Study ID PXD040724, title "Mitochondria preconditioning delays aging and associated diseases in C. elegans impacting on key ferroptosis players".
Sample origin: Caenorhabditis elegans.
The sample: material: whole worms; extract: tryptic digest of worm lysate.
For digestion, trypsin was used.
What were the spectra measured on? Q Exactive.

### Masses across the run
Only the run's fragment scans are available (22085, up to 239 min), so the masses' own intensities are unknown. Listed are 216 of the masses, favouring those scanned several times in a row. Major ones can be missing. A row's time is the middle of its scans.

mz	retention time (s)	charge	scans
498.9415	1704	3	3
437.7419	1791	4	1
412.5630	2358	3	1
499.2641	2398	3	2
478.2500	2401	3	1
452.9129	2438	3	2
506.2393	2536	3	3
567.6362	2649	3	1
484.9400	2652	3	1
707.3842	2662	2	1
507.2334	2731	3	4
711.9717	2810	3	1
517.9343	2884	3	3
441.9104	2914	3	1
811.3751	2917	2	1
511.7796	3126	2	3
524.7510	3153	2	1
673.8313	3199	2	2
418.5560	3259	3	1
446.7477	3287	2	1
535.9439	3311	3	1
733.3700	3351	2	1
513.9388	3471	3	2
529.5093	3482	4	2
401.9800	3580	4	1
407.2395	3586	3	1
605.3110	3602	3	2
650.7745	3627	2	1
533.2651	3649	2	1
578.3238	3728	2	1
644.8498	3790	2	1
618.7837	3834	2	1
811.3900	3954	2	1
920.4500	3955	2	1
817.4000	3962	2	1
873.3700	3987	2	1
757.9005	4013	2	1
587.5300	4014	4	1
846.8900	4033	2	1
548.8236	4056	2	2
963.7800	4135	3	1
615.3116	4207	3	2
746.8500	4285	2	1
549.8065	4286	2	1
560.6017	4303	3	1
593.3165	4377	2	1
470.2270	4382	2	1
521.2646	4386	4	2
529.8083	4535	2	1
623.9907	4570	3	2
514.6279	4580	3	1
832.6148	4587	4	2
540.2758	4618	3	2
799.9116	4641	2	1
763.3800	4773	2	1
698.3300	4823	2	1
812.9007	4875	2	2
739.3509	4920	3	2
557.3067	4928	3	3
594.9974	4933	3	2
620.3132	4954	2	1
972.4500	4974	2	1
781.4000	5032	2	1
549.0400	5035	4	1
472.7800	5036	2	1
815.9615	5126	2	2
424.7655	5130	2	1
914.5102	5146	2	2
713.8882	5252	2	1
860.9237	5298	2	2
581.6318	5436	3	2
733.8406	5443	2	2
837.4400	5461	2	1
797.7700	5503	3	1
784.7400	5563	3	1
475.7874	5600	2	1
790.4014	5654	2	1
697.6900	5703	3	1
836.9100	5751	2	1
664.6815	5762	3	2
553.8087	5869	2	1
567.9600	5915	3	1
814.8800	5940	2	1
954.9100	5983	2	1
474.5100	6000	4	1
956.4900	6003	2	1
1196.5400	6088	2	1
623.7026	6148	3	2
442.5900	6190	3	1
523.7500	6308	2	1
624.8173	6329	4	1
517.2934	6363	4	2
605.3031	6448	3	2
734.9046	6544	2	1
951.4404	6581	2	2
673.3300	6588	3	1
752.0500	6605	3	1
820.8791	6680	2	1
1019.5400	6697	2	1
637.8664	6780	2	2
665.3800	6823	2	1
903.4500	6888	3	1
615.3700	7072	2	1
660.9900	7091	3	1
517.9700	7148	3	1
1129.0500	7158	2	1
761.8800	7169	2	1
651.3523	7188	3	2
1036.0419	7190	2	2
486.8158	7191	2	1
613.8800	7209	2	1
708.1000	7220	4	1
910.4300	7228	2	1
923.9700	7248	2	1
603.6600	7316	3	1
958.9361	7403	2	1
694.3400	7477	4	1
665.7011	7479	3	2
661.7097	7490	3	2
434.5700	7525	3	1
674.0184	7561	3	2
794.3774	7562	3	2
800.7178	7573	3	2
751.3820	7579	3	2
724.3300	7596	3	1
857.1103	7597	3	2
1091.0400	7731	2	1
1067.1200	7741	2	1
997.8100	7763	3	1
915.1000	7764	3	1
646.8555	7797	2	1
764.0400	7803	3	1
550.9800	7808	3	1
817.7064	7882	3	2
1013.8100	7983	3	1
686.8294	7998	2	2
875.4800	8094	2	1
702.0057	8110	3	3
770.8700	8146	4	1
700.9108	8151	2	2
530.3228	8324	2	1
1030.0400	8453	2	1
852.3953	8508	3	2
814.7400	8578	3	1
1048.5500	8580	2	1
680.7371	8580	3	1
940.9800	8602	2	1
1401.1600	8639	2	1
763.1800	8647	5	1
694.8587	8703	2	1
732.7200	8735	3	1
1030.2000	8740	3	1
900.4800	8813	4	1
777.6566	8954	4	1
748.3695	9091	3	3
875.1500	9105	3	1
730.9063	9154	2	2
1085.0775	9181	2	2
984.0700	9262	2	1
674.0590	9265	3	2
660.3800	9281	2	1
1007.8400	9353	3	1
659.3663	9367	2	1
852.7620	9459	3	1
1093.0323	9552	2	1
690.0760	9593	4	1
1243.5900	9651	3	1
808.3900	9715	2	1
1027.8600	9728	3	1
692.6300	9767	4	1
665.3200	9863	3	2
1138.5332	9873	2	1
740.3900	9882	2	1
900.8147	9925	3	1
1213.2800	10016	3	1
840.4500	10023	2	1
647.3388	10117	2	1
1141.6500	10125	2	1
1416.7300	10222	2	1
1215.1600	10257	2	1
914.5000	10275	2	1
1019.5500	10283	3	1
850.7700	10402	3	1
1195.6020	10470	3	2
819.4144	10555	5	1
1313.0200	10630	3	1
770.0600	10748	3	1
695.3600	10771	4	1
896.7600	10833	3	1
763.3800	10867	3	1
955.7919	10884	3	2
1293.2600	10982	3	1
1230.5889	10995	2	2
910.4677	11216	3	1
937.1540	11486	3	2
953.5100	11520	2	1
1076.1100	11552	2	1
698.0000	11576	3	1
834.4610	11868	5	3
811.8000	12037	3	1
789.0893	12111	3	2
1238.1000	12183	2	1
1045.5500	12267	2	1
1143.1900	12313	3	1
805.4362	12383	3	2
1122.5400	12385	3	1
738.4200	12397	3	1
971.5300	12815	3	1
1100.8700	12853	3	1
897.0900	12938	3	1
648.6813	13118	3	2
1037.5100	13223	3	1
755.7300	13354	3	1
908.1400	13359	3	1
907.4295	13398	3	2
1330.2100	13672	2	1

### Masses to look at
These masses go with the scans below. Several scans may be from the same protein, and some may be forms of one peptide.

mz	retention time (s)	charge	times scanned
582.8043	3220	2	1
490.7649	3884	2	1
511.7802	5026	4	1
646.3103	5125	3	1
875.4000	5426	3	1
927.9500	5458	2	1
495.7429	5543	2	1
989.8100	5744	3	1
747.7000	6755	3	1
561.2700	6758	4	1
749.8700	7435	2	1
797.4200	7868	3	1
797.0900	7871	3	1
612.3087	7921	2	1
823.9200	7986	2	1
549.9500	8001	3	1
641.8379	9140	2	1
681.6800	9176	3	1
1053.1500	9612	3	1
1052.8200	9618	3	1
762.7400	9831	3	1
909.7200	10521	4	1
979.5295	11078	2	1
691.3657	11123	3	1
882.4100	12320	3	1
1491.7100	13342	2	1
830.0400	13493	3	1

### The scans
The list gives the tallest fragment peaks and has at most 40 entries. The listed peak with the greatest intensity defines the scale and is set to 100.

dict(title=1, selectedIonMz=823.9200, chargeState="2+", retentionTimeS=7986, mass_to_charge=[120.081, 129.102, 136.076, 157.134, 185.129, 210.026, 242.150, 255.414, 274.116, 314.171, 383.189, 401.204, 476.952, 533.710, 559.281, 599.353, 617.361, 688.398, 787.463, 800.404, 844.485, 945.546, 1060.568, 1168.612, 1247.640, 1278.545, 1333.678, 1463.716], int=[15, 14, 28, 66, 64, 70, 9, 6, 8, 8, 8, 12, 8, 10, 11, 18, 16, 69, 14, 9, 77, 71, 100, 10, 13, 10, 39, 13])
Explained peaks:
617.361: y5
688.398: y6 +A
787.463: y7 +V
844.485: y8 +G
945.546: y9 +T
1060.568: y10 +D
1333.678: y12 +SW
185.129: b2 +AI
314.171: b3 +E
401.204: b4 +S
599.353: y5-18
383.189: b4-18
157.134: a2
Sequence: AIESWDTGVATDLLR
Confidence in the match: secure, 99%
Runners-up: none close

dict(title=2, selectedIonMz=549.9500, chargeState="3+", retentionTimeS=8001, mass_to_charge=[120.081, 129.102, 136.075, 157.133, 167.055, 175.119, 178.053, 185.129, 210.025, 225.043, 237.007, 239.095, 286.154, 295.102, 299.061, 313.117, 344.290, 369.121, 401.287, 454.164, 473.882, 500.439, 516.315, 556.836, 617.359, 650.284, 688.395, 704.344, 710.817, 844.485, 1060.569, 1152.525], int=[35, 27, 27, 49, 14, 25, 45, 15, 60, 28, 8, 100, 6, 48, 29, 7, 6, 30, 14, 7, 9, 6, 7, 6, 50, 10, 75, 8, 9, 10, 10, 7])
Explained peaks:
175.119: y1 +R
401.287: y3 +LL
516.315: y4 +D
617.359: y5 +T
688.395: y6 +A
844.485: y8 +GV
1060.569: y10 +DT
185.129: b2 +AI
157.133: a2
Sequence: AIESWDTGVATDLLR at M+1
Confidence in the match: secure, 99%
Runners-up: none close

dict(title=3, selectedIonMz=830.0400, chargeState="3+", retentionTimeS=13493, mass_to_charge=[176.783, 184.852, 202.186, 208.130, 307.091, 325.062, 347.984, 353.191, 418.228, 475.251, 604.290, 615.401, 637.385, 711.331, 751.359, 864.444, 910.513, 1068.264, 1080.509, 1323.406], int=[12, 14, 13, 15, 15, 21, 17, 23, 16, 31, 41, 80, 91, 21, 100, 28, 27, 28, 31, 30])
Explained peaks:
418.228: y4
475.251: y5 +G
604.290: y6 +E
751.359: y7 +F
864.444: y8 +L
1080.509: y10 +SE
Sequence: YGAEGAESMFAFFSELFEGAAEK
Confidence in the match: probable, 90%
Runners-up: none close

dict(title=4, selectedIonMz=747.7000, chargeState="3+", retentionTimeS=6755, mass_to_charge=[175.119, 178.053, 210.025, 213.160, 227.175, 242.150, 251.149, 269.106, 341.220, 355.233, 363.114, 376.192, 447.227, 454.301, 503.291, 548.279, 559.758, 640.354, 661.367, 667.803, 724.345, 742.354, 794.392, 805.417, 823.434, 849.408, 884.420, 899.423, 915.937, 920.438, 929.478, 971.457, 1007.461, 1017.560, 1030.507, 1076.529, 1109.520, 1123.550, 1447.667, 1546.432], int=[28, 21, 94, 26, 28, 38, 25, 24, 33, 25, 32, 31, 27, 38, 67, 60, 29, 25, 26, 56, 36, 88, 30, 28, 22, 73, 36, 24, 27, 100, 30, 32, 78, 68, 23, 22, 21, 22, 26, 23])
Explained peaks:
175.119: y1 +R
503.291: y4 +TVQ
640.354: y5 +H
884.420: y7 +DE
971.457: y8 +S
559.758: y9^2+ +F
667.803: y11^2+ +TD
1447.667: y12 +I
724.345: y12^2+
849.408: y14^2+ +HL
794.392: b8
1123.550: b11 +ITD
920.438: b17^2+
376.192: y6-18^2+
1076.529: y19-18^2+
Sequence: AGGNIMHLITDFSDEHTVQR
Confidence in the match: secure, 99%
Runners-up: none close

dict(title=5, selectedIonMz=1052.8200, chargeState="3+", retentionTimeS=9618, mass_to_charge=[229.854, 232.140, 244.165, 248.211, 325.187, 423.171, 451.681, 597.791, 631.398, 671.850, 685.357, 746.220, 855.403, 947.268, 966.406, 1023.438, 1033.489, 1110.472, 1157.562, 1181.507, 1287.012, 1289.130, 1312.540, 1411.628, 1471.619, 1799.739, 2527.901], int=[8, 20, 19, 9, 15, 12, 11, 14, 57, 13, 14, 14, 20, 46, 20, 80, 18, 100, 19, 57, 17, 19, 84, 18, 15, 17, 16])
Explained peaks:
232.140: y2 +GR
966.406: y8
1023.438: y9 +G
1110.472: y10 +S
1181.507: y11 +A
1312.540: y12 +M
1411.628: y13 +V
685.357: b7
1033.489: b10 +SFN
325.187: b4-18
244.165: a3
Sequence: AISAVQDSFNPNDIATTVMASGTQMDQMGR
Confidence in the match: probable, 90%
Runners-up: none close

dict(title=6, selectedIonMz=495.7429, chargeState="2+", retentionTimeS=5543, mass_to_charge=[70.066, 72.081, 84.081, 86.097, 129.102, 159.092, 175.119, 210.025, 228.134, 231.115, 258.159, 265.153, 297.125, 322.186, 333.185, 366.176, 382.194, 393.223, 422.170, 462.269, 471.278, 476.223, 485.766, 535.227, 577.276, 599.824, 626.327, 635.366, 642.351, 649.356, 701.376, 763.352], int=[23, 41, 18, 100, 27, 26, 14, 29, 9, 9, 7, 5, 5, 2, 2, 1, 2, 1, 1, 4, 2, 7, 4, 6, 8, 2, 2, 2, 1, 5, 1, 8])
Explained peaks:
175.119: y1 +R
476.223: y3 +WD
577.276: y4 +T
763.352: y5 +W
228.134: b2 +LN
86.097: immonium L/I
159.092: immonium W
Sequence: LNWTWDR
Confidence in the match: probable, 95%
Runners-up: none close

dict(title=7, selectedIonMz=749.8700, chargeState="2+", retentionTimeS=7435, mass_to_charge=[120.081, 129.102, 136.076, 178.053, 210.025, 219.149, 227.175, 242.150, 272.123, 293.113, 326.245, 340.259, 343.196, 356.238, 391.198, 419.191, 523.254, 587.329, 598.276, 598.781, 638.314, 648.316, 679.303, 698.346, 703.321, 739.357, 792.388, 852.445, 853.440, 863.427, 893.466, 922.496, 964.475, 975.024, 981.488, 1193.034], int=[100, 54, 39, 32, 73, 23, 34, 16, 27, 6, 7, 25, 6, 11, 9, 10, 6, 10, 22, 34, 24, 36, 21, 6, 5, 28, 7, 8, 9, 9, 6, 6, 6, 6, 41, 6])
Explained peaks:
638.314: y6
739.357: y7 +T
852.445: y8 +L
981.488: y9 +E
272.123: b3 +GVD
419.191: b4 +F
129.102: a2
391.198: a4
120.081: immonium F
Sequence: GVDFVELTGGTFEK
Confidence in the match: probable, 90%
Runners-up: none close

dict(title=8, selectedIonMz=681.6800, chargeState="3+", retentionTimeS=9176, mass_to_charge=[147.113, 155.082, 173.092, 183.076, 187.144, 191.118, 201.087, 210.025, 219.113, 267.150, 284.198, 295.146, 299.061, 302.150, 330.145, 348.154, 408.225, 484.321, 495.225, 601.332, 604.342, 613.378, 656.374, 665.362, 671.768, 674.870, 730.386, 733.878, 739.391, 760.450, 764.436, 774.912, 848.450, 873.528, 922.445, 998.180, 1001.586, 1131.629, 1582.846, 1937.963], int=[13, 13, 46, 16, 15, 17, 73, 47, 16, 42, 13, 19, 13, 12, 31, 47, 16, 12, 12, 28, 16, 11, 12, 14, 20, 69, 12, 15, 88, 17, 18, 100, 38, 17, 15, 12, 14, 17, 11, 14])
Explained peaks:
147.113: y1 +K
408.225: y3 +FN
604.342: y5 +PV
760.450: y6 +R
873.528: y7 +I
1001.586: y8 +Q
601.332: y10^2+ +AE
674.870: y11^2+ +F
739.391: y12^2+ +E
774.912: y13^2+ +A
848.450: y14^2+ +F
201.087: b2 +EA
348.154: b3 +F
495.225: b4 +F
730.386: y12-18^2+
183.076: b2-18
330.145: b3-18
173.092: a2
191.118: internal AF-28
219.113: internal AF
267.150: internal FF-28
295.146: internal FF
Sequence: EAFFAEFAEQIRPVFNK
Confidence in the match: secure, 99%
Runners-up: none close

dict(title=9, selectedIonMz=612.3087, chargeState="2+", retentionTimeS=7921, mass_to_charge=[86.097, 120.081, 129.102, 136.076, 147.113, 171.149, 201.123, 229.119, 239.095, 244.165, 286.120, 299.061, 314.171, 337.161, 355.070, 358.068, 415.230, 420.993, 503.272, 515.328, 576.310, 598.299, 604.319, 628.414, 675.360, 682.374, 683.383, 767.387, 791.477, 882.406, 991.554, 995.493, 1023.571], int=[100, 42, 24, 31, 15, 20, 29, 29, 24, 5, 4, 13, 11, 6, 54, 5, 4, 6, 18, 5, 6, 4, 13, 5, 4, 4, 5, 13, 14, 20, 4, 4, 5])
Explained peaks:
604.319: y5
767.387: y6 +Y
882.406: y7 +D
995.493: y8 +I
229.119: b2 +DL
201.123: a2
86.097: immonium L/I
136.076: immonium Y
Sequence: DLIDYANIMR
Confidence in the match: probable, 90%
Runners-up: none close

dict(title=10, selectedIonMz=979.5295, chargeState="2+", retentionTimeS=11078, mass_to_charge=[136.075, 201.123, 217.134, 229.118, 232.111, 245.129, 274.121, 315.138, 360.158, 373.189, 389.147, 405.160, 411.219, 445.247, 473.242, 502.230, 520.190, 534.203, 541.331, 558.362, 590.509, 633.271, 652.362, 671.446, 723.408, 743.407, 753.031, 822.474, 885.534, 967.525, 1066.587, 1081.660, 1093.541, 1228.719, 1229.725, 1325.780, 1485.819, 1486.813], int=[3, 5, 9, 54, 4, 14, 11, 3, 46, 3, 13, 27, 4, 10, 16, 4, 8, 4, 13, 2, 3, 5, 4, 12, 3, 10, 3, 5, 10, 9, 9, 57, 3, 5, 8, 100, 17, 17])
Explained peaks:
558.362: y5
671.446: y6 +L
885.534: y8 +VD
1081.660: y10 +PV
541.331: y10^2+
1228.719: y11 +F
1325.780: y12 +P
1485.819: y13 +C(cam)
743.407: y13^2+
229.118: b2 +VE
360.158: b3 +M
473.242: b4 +L
633.271: b5 +C(cam)
201.123: a2
445.247: a4
245.129: internal ML
274.121: internal LC(cam)
405.160: internal MLC(cam)
534.203: internal EMLC(cam)
652.362: internal PVVDLQ
1486.813: y13 isotope
Sequence: VEMLC(cam)PFPVVDLQAVLK
Confidence in the match: secure, 99%
Runners-up: none close

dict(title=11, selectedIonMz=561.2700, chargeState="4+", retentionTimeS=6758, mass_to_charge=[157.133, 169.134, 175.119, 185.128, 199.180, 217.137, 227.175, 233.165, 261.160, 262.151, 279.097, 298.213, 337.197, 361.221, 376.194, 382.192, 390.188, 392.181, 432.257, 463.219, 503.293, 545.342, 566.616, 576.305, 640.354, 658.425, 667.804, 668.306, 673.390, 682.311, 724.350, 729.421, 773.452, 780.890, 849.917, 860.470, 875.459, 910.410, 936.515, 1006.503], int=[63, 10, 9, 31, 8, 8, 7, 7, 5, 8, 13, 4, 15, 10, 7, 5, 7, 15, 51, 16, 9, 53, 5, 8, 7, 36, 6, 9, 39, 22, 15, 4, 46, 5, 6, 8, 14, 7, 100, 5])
Compared with scan 4, this peptide measures about 0.97 Da heavier. The peaks in common include that scan's y1, y4, y5, y11^2+ and y12^2+.
Explained peaks:
175.119: y1 +R
503.293: y4 +TVQ
640.354: y5 +H
667.804: y11^2+
724.350: y12^2+ +I
780.890: y13^2+ +L
566.616: y14^3+ +H
682.311: b7
376.194: y6-18^2+
668.306: y11^2+ isotope
Sequence: AGGN(deam)IMHLITDFSDEHTVQR
Confidence in the match: favoured, 75%
Runners-up: AGGNIMHLITDFSDEHTVQR at M+1 (outside chance, 15%)

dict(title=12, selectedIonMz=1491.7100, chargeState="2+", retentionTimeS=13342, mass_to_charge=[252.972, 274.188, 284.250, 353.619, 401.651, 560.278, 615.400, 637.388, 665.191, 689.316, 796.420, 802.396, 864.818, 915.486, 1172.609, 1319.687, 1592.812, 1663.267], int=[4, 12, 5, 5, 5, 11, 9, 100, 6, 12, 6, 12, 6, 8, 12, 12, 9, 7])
Explained peaks:
274.188: y2 +VR
560.278: y5 +GND
689.316: y6 +E
802.396: y7 +L
915.486: y8 +L
1172.609: y11 +GSI
1319.687: y12 +F
1592.812: y15 +AMA
Sequence: MQTGEGIDWATAEAMAFGSILLEGNDVR
Confidence in the match: probable, 90%
Runners-up: none close

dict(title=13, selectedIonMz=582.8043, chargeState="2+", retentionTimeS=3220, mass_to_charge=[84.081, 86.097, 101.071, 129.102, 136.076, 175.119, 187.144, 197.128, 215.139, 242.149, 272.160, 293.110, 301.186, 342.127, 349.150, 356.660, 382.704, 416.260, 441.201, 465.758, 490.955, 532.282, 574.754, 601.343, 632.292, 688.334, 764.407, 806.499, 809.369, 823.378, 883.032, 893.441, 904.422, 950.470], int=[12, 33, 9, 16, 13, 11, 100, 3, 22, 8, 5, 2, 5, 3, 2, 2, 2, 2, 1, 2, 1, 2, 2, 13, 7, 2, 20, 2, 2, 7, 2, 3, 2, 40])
Explained peaks:
175.119: y1 +R
416.260: y3 +LQ
601.343: y5 +GQ
764.407: y6 +Y
382.704: y6^2+
893.441: y7 +E
950.470: y8 +G
532.282: y9^2+ +L
215.139: b2 +TL
272.160: b3 +G
197.128: b2-18
187.144: a2
242.149: internal QL
293.110: internal EY
349.150: internal YGQ
86.097: immonium L/I
101.071: immonium Q
136.076: immonium Y
Sequence: TLGEYGQLQR
Confidence in the match: secure, 99%
Runners-up: none close

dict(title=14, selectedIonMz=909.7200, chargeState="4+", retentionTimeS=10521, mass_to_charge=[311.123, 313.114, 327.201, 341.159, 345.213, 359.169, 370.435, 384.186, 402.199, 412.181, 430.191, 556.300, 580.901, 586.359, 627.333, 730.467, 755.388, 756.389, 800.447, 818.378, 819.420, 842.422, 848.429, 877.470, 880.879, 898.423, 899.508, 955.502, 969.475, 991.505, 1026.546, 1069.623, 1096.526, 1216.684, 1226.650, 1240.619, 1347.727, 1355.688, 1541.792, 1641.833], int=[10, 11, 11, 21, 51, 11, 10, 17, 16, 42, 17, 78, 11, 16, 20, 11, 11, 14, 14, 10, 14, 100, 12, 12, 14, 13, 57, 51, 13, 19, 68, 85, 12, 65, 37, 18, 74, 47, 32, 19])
Explained peaks:
556.300: y4
627.333: y5 +A
755.388: y6 +Q
842.422: y7 +S
955.502: y8 +L
1026.546: y9 +A
1226.650: y11 +SI
1355.688: y12 +E
1541.792: y13 +W
991.505: y18^2+
430.191: b5
756.389: b8 +LNV
313.114: b4-18
412.181: b5-18
402.199: a5
327.201: internal VLN
384.186: internal SQAP
Sequence: AGDSVLNVLVHGDGAFTGQGVVWESIALSQAPHFR at M+1
Confidence in the match: probable, 90%
Runners-up: none close

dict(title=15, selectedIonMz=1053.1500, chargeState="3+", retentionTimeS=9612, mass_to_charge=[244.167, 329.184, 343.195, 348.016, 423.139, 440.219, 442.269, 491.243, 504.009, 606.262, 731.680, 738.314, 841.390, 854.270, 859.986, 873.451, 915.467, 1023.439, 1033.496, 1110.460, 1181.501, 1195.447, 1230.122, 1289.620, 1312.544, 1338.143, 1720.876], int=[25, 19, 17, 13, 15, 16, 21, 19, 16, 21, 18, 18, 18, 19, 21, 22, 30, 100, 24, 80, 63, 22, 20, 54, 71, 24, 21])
Explained peaks:
491.243: y4
606.262: y5 +D
1023.439: y9
1110.460: y10 +S
1181.501: y11 +A
1312.544: y12 +M
343.195: b4
442.269: b5 +V
1033.496: b10
244.167: a3
Sequence: AISAVQDSFNPNDIATTVMASGTQMDQMGR at M+1
Confidence in the match: favoured, 65%
Runners-up: AISAVQDSFNPN(deam)DIATTVMASGTQMDQMGR (outside chance, 20%)

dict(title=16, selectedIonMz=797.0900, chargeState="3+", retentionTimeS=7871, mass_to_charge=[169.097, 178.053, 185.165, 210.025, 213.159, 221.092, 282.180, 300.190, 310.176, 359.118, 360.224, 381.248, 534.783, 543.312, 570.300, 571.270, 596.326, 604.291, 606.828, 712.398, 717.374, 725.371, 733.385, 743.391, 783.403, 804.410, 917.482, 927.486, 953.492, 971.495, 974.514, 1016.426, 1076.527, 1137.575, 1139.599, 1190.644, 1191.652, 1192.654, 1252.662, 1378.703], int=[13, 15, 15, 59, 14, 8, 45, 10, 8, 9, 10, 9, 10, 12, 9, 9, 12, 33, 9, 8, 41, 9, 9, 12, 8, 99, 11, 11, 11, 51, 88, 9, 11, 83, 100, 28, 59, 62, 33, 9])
Explained peaks:
360.224: y3 +NVK
604.291: y5 +DE
717.374: y6 +L
804.410: y7 +S
917.482: y8 +L
974.514: y9 +G
1137.575: y10 +Y
543.312: b5
743.391: b7 +AE
971.495: b9 +LD
534.783: b10^2+ +P
1139.599: b11 +A
570.300: b11^2+
1252.662: b12 +I
725.371: b7-18
953.492: b9-18
169.097: internal PA
221.092: internal YG
282.180: internal PAI
359.118: internal DEN
Sequence: KVESVAELDPAIYGLSLDENVK
Confidence in the match: secure, 99%
Runners-up: none close

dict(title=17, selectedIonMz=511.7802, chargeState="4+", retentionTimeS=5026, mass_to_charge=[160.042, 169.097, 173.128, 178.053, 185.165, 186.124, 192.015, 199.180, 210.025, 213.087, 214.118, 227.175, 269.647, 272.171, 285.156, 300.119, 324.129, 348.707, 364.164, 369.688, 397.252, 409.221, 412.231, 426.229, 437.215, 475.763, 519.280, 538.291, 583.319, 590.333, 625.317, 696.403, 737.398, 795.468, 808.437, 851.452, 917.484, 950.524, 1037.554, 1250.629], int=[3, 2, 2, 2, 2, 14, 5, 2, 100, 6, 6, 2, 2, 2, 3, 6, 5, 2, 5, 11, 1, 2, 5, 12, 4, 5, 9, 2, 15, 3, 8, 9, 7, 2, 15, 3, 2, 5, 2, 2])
Explained peaks:
397.252: y3 +HLK
583.319: y5 +GE
696.403: y6 +L
348.707: y6^2+
795.468: y7 +V
538.291: b4
269.647: b4^2+
369.688: b6^2+ +AE
851.452: b7 +I
426.229: b7^2+
950.524: b8 +V
475.763: b8^2+
1037.554: b9 +S
519.280: b9^2+
625.317: b11^2+ +PD
300.119: internal SPD
324.129: internal GEH
437.215: internal LGEH
Sequence: RFPHAEIVSPDVLGEHLK
Confidence in the match: secure, 99%
Runners-up: none close

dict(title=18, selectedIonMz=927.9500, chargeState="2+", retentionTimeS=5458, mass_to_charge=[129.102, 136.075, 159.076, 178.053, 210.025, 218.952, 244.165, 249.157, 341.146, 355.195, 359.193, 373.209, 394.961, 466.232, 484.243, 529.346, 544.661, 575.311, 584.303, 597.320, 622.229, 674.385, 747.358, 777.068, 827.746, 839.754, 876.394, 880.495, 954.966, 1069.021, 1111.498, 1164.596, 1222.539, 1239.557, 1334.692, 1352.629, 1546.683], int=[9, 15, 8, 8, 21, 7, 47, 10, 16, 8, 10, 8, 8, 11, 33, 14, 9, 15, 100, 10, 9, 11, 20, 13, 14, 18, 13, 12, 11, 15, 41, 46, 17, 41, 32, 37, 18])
Explained peaks:
244.165: y2 +PK
584.303: y5 +PNE
747.358: y6 +Y
1111.498: y9 +SNY
1239.557: y10 +Q
1352.629: y11 +I
159.076: b2 +SA
373.209: b4 +LT
129.102: y1-18
1222.539: y10-17
355.195: b4-18
484.243: b5-18
597.320: b6-18
341.146: internal PNE
136.075: immonium Y
Sequence: SALTEIQSNYYPNEPK at M+1
Confidence in the match: secure, 99%
Runners-up: none close

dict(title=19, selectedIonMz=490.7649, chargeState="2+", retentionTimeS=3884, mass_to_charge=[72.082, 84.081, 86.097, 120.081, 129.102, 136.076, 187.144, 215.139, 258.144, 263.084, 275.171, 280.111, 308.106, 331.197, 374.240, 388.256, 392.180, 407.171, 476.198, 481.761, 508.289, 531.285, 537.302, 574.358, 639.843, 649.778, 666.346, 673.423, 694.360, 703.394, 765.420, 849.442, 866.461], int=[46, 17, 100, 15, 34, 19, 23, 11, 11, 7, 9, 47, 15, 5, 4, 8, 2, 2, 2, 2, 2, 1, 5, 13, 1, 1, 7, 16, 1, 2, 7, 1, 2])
Explained peaks:
275.171: y2 +QK
388.256: y3 +I
574.358: y5 +SV
673.423: y6 +V
308.106: b2 +C(cam)F
407.171: b3 +V
129.102: y1-18
258.144: y2-17
476.198: b4-18
280.111: a2
481.761: parent-18^2+
72.082: immonium V
84.081: immonium K-17
86.097: immonium L/I
120.081: immonium F
Sequence: C(cam)FVSVIQK
Confidence in the match: secure, 99%
Runners-up: none close
Probably co-isolated: LTVEYLNK, charge 2, m/z 490.28; its peaks: b2 215.139, y3 374.240, y4 537.302, y5 666.346, y7 866.461

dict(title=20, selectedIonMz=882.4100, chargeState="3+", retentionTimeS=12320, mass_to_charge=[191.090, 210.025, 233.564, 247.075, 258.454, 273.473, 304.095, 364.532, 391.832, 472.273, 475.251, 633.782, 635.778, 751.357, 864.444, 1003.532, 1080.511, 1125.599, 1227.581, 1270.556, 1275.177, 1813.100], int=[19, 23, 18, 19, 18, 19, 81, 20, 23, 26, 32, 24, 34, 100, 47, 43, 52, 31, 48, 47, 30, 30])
Explained peaks:
475.251: y5
751.357: y7 +FE
864.444: y8 +L
1080.511: y10 +SE
1227.581: y11 +F
1270.556: b12
635.778: b12^2+
Sequence: RYGAEGAESMFAFFSELFEGAAEK at M+1
Confidence in the match: probable, 90%
Runners-up: none close

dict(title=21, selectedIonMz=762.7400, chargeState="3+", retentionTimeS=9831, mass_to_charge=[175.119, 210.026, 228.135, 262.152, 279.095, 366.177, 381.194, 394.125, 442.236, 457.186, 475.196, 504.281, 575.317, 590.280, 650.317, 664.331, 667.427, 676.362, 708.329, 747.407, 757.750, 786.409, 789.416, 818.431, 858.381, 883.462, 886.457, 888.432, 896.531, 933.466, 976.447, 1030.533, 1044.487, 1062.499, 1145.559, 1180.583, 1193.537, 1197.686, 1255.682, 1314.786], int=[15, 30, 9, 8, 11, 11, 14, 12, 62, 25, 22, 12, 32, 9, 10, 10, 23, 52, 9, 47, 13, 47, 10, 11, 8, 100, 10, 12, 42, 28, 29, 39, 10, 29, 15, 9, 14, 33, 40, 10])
Explained peaks:
175.119: y1 +R
786.409: y6
883.462: y7 +P
442.236: y7^2+
1030.533: y8 +F
1145.559: y9 +D
667.427: b6
896.531: b8 +TQ
1255.682: b11 +LMD
228.135: internal LN
Sequence: GRLNLLTQLMDFPPVHMFR at M+1
Confidence in the match: probable, 90%
Runners-up: none close

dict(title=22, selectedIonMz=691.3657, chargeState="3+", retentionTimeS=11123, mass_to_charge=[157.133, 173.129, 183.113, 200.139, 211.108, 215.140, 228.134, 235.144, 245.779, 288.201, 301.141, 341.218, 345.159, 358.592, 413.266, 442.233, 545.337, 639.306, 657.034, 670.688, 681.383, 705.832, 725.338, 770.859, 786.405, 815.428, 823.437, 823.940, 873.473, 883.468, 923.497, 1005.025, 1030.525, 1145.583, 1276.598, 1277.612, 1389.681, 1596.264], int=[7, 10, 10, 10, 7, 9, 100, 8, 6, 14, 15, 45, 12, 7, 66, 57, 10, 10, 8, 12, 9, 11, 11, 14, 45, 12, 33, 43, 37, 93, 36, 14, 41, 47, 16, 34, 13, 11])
Explained peaks:
786.405: y6
883.468: y7 +P
442.233: y7^2+
1030.525: y8 +F
1276.598: y10 +MD
1389.681: y11 +L
228.134: b2 +LN
341.218: b3 +L
211.108: b2-17
200.139: a2
215.140: internal LT
Sequence: LNLLTQLMDFPPVHMFR
Confidence in the match: probable, 90%
Runners-up: none close

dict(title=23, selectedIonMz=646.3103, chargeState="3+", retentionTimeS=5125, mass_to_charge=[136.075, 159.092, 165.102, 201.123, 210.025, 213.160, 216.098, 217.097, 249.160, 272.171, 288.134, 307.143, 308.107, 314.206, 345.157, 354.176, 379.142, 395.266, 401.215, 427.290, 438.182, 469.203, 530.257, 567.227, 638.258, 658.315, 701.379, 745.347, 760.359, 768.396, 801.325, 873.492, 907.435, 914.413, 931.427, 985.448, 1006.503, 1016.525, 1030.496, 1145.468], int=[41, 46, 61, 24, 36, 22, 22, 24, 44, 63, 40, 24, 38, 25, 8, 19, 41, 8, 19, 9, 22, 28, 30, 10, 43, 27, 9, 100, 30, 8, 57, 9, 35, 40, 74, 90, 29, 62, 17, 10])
Explained peaks:
272.171: y2 +PR
401.215: y3 +E
530.257: y4 +E
658.315: y5 +Q
745.347: y6 +S
931.427: y7 +W
1030.496: y8 +V
760.359: b7
907.435: b8 +F
1006.503: b9 +V
216.098: internal SQ
354.176: internal PGAQ
469.203: internal PGAQD
136.075: immonium Y
159.092: immonium W
Sequence: KYPGAQDFVWSQEEPR
Confidence in the match: secure, 99%
Runners-up: none close
Probably co-isolated: FC(cam)ALYAEMC(cam)K, charge 2, m/z 646.78; its peaks: y2 307.143, b2 308.107, b3 379.142, y3 438.182, y4 567.227, y6 801.325, y7 914.413, y8 985.448

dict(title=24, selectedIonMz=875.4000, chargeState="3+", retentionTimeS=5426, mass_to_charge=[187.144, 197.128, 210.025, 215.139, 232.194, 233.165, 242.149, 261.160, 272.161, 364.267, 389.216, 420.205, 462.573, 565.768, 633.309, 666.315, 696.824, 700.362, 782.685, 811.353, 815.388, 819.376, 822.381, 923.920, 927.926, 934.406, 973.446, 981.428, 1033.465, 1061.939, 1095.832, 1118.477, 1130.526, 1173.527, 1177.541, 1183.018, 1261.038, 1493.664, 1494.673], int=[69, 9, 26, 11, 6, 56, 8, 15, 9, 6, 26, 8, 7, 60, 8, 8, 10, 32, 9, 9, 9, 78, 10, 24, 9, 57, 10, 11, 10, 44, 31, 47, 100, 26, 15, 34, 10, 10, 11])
Explained peaks:
420.205: y3 +NMR
633.309: y5 +NV
819.376: y7 +GE
934.406: y8 +D
1033.465: y9 +V
1130.526: y10 +P
565.768: y10^2+
923.920: y16^2+
981.428: y17^2+ +D
261.160: b2 +FL
389.216: b3 +Q
696.824: b11^2+
1493.664: b12 +T
1173.527: y20-17^2+
233.165: a2
197.128: internal PV
242.149: internal LQ
1494.673: b12 isotope
Sequence: FLQLC(cam)DSREDQTPVDGENVNMR at M+1
Confidence in the match: probable, 90%
Runners-up: FLQLC(cam)DSREDQ(deam)TPVDGENVNMR (outside chance, 10%)

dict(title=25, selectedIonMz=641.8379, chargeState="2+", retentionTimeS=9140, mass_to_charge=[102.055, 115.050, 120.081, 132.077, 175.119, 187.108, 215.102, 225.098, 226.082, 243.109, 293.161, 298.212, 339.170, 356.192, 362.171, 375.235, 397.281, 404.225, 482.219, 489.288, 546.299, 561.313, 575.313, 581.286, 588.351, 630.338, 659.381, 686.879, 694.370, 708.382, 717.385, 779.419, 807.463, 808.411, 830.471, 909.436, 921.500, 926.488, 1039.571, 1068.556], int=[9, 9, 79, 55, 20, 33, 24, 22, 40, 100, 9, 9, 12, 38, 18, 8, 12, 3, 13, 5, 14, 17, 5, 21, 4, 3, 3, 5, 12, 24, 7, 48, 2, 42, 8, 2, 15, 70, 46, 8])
Explained peaks:
175.119: y1 +R
482.219: y3 +C(cam)F
581.286: y4 +V
694.370: y5 +L
808.411: y6 +N
921.500: y7 +I
1068.556: y8 +F
215.102: b2 +DV
362.171: b3 +F
339.170: y5-17^2+
187.108: a2
120.081: immonium F
Sequence: DVFINLVC(cam)FR
Confidence in the match: secure, 98%
Runners-up: none close
Probably co-isolated: NQLFAFWLSR, charge 2, m/z 641.34; its peaks: b2 243.109, b3 356.192, y3 375.235, y4 561.313, y5 708.382, y6 779.419, y7 926.488, y8 1039.571

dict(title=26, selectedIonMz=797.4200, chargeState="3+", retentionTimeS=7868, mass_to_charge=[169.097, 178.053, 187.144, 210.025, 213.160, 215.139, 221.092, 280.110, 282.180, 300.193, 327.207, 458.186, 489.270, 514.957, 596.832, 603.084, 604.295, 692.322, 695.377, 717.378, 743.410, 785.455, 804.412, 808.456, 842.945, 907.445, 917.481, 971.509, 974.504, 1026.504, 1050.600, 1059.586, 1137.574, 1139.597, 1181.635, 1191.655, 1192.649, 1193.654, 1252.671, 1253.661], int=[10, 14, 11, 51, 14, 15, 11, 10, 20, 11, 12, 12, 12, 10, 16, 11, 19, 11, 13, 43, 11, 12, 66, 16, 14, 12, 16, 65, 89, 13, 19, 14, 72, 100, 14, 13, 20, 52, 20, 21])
Explained peaks:
489.270: y4
604.295: y5 +D
717.378: y6 +L
804.412: y7 +S
917.481: y8 +L
974.504: y9 +G
1137.574: y10 +Y
971.509: b9
1139.597: b11 +PA
1252.671: b12 +I
169.097: internal PA
221.092: internal YG
282.180: internal PAI
458.186: internal DENV
Sequence: KVESVAELDPAIYGLSLDENVK at M+1
Confidence in the match: probable, 90%
Runners-up: none close

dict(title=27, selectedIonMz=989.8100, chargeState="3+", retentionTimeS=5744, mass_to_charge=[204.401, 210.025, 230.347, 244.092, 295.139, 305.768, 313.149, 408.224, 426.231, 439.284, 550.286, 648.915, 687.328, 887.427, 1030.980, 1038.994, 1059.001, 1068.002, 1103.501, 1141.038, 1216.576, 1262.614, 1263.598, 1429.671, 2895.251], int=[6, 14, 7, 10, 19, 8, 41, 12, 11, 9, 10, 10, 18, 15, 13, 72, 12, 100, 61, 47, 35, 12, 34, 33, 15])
Explained peaks:
550.286: y5
887.427: y8 +EHA
1103.501: y10 +SE
1216.576: y11 +I
1429.671: y13 +NV
1038.994: y19^2+
1141.038: y21^2+ +FG
687.328: b7
1059.001: y20-17^2+
313.149: b4-18
426.231: b5-18
244.092: internal NE
Sequence: AASTINEFGPGTTYQNVISEEHATSSQK
Confidence in the match: probable, 90%
Runners-up: none close

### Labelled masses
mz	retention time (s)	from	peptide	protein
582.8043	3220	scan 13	TLGEYGQLQR	DUF19 domain-containing protein (Q93778)
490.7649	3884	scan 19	C(cam)FVSVIQK	DUF19 domain-containing protein (Q93778)
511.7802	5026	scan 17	RFPHAEIVSPDVLGEHLK	NADH:flavin oxidoreductase/NADH oxidase N-terminal domain-containing protein (O16215)
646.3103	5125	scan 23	KYPGAQDFVWSQEEPR	ogdh-2
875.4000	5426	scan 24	FLQLC(cam)DSREDQTPVDGENVNMR at M+1	ogdh-2
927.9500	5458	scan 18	SALTEIQSNYYPNEPK at M+1	NADH:flavin oxidoreductase/NADH oxidase N-terminal domain-containing protein (O16215)
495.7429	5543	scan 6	LNWTWDR	NADH:flavin oxidoreductase/NADH oxidase N-terminal domain-containing protein (O16215)
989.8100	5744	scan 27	AASTINEFGPGTTYQNVISEEHATSSQK	ogdh-2
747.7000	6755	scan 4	AGGNIMHLITDFSDEHTVQR	NADH:flavin oxidoreductase/NADH oxidase N-terminal domain-containing protein (O16215)
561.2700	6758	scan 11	AGGN(deam)IMHLITDFSDEHTVQR (uncertain)	NADH:flavin oxidoreductase/NADH oxidase N-terminal domain-containing protein (O16215)
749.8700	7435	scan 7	GVDFVELTGGTFEK	NADH:flavin oxidoreductase/NADH oxidase N-terminal domain-containing protein (O16215)
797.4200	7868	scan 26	KVESVAELDPAIYGLSLDENVK at M+1	ogdh-2
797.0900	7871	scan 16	KVESVAELDPAIYGLSLDENVK	ogdh-2
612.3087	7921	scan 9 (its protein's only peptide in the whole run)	DLIDYANIMR	slc-36.1 (rests on one peptide)
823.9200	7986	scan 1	AIESWDTGVATDLLR	ogdh-2
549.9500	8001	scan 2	AIESWDTGVATDLLR at M+1	ogdh-2
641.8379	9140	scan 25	DVFINLVC(cam)FR	ogdh-2
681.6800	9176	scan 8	EAFFAEFAEQIRPVFNK	NADH:flavin oxidoreductase/NADH oxidase N-terminal domain-containing protein (O16215)
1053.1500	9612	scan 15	AISAVQDSFNPNDIATTVMASGTQMDQMGR at M+1 (uncertain)	NADH:flavin oxidoreductase/NADH oxidase N-terminal domain-containing protein (O16215)
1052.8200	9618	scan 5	AISAVQDSFNPNDIATTVMASGTQMDQMGR	NADH:flavin oxidoreductase/NADH oxidase N-terminal domain-containing protein (O16215)
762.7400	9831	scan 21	GRLNLLTQLMDFPPVHMFR at M+1	ogdh-2
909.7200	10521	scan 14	AGDSVLNVLVHGDGAFTGQGVVWESIALSQAPHFR at M+1	ogdh-2
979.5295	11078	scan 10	VEMLC(cam)PFPVVDLQAVLK	ogdh-2
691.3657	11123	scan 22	LNLLTQLMDFPPVHMFR	ogdh-2
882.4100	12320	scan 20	RYGAEGAESMFAFFSELFEGAAEK at M+1	ogdh-2
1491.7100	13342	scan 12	MQTGEGIDWATAEAMAFGSILLEGNDVR	ogdh-2
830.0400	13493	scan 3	YGAEGAESMFAFFSELFEGAAEK	ogdh-2

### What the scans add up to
- Scans 1, 2, 3, 10, 12, 14, 16, 20, 21, 22, 23, 24, 25, 26 and 27: 13 peptides of Probable 2-oxoadipate dehydrogenase complex component E1 homolog (ogdh-2, Q23629). These scans cover residues 79-100, 179-202, 215-233, 311-345, 412-421, 508-522, 553-580, 706-727, 767-794 and 827-859 of its 911 residues.
- Scans 4, 5, 6, 7, 8, 11, 15, 17 and 18: 7 peptides of NADH:flavin oxidoreductase/NADH oxidase N-terminal domain-containing protein (CELE_F17A9.5, O16215). These scans cover residues 5-22, 36-51, 277-297, 304-320, 368-397 and 403-422 of its 451 residues.
- Scans 13 and 19: 2 peptides of DUF19 domain-containing protein (CELE_F53H4.2, Q93778). These scans cover residues 52-59 and 186-195 of its 219 residues.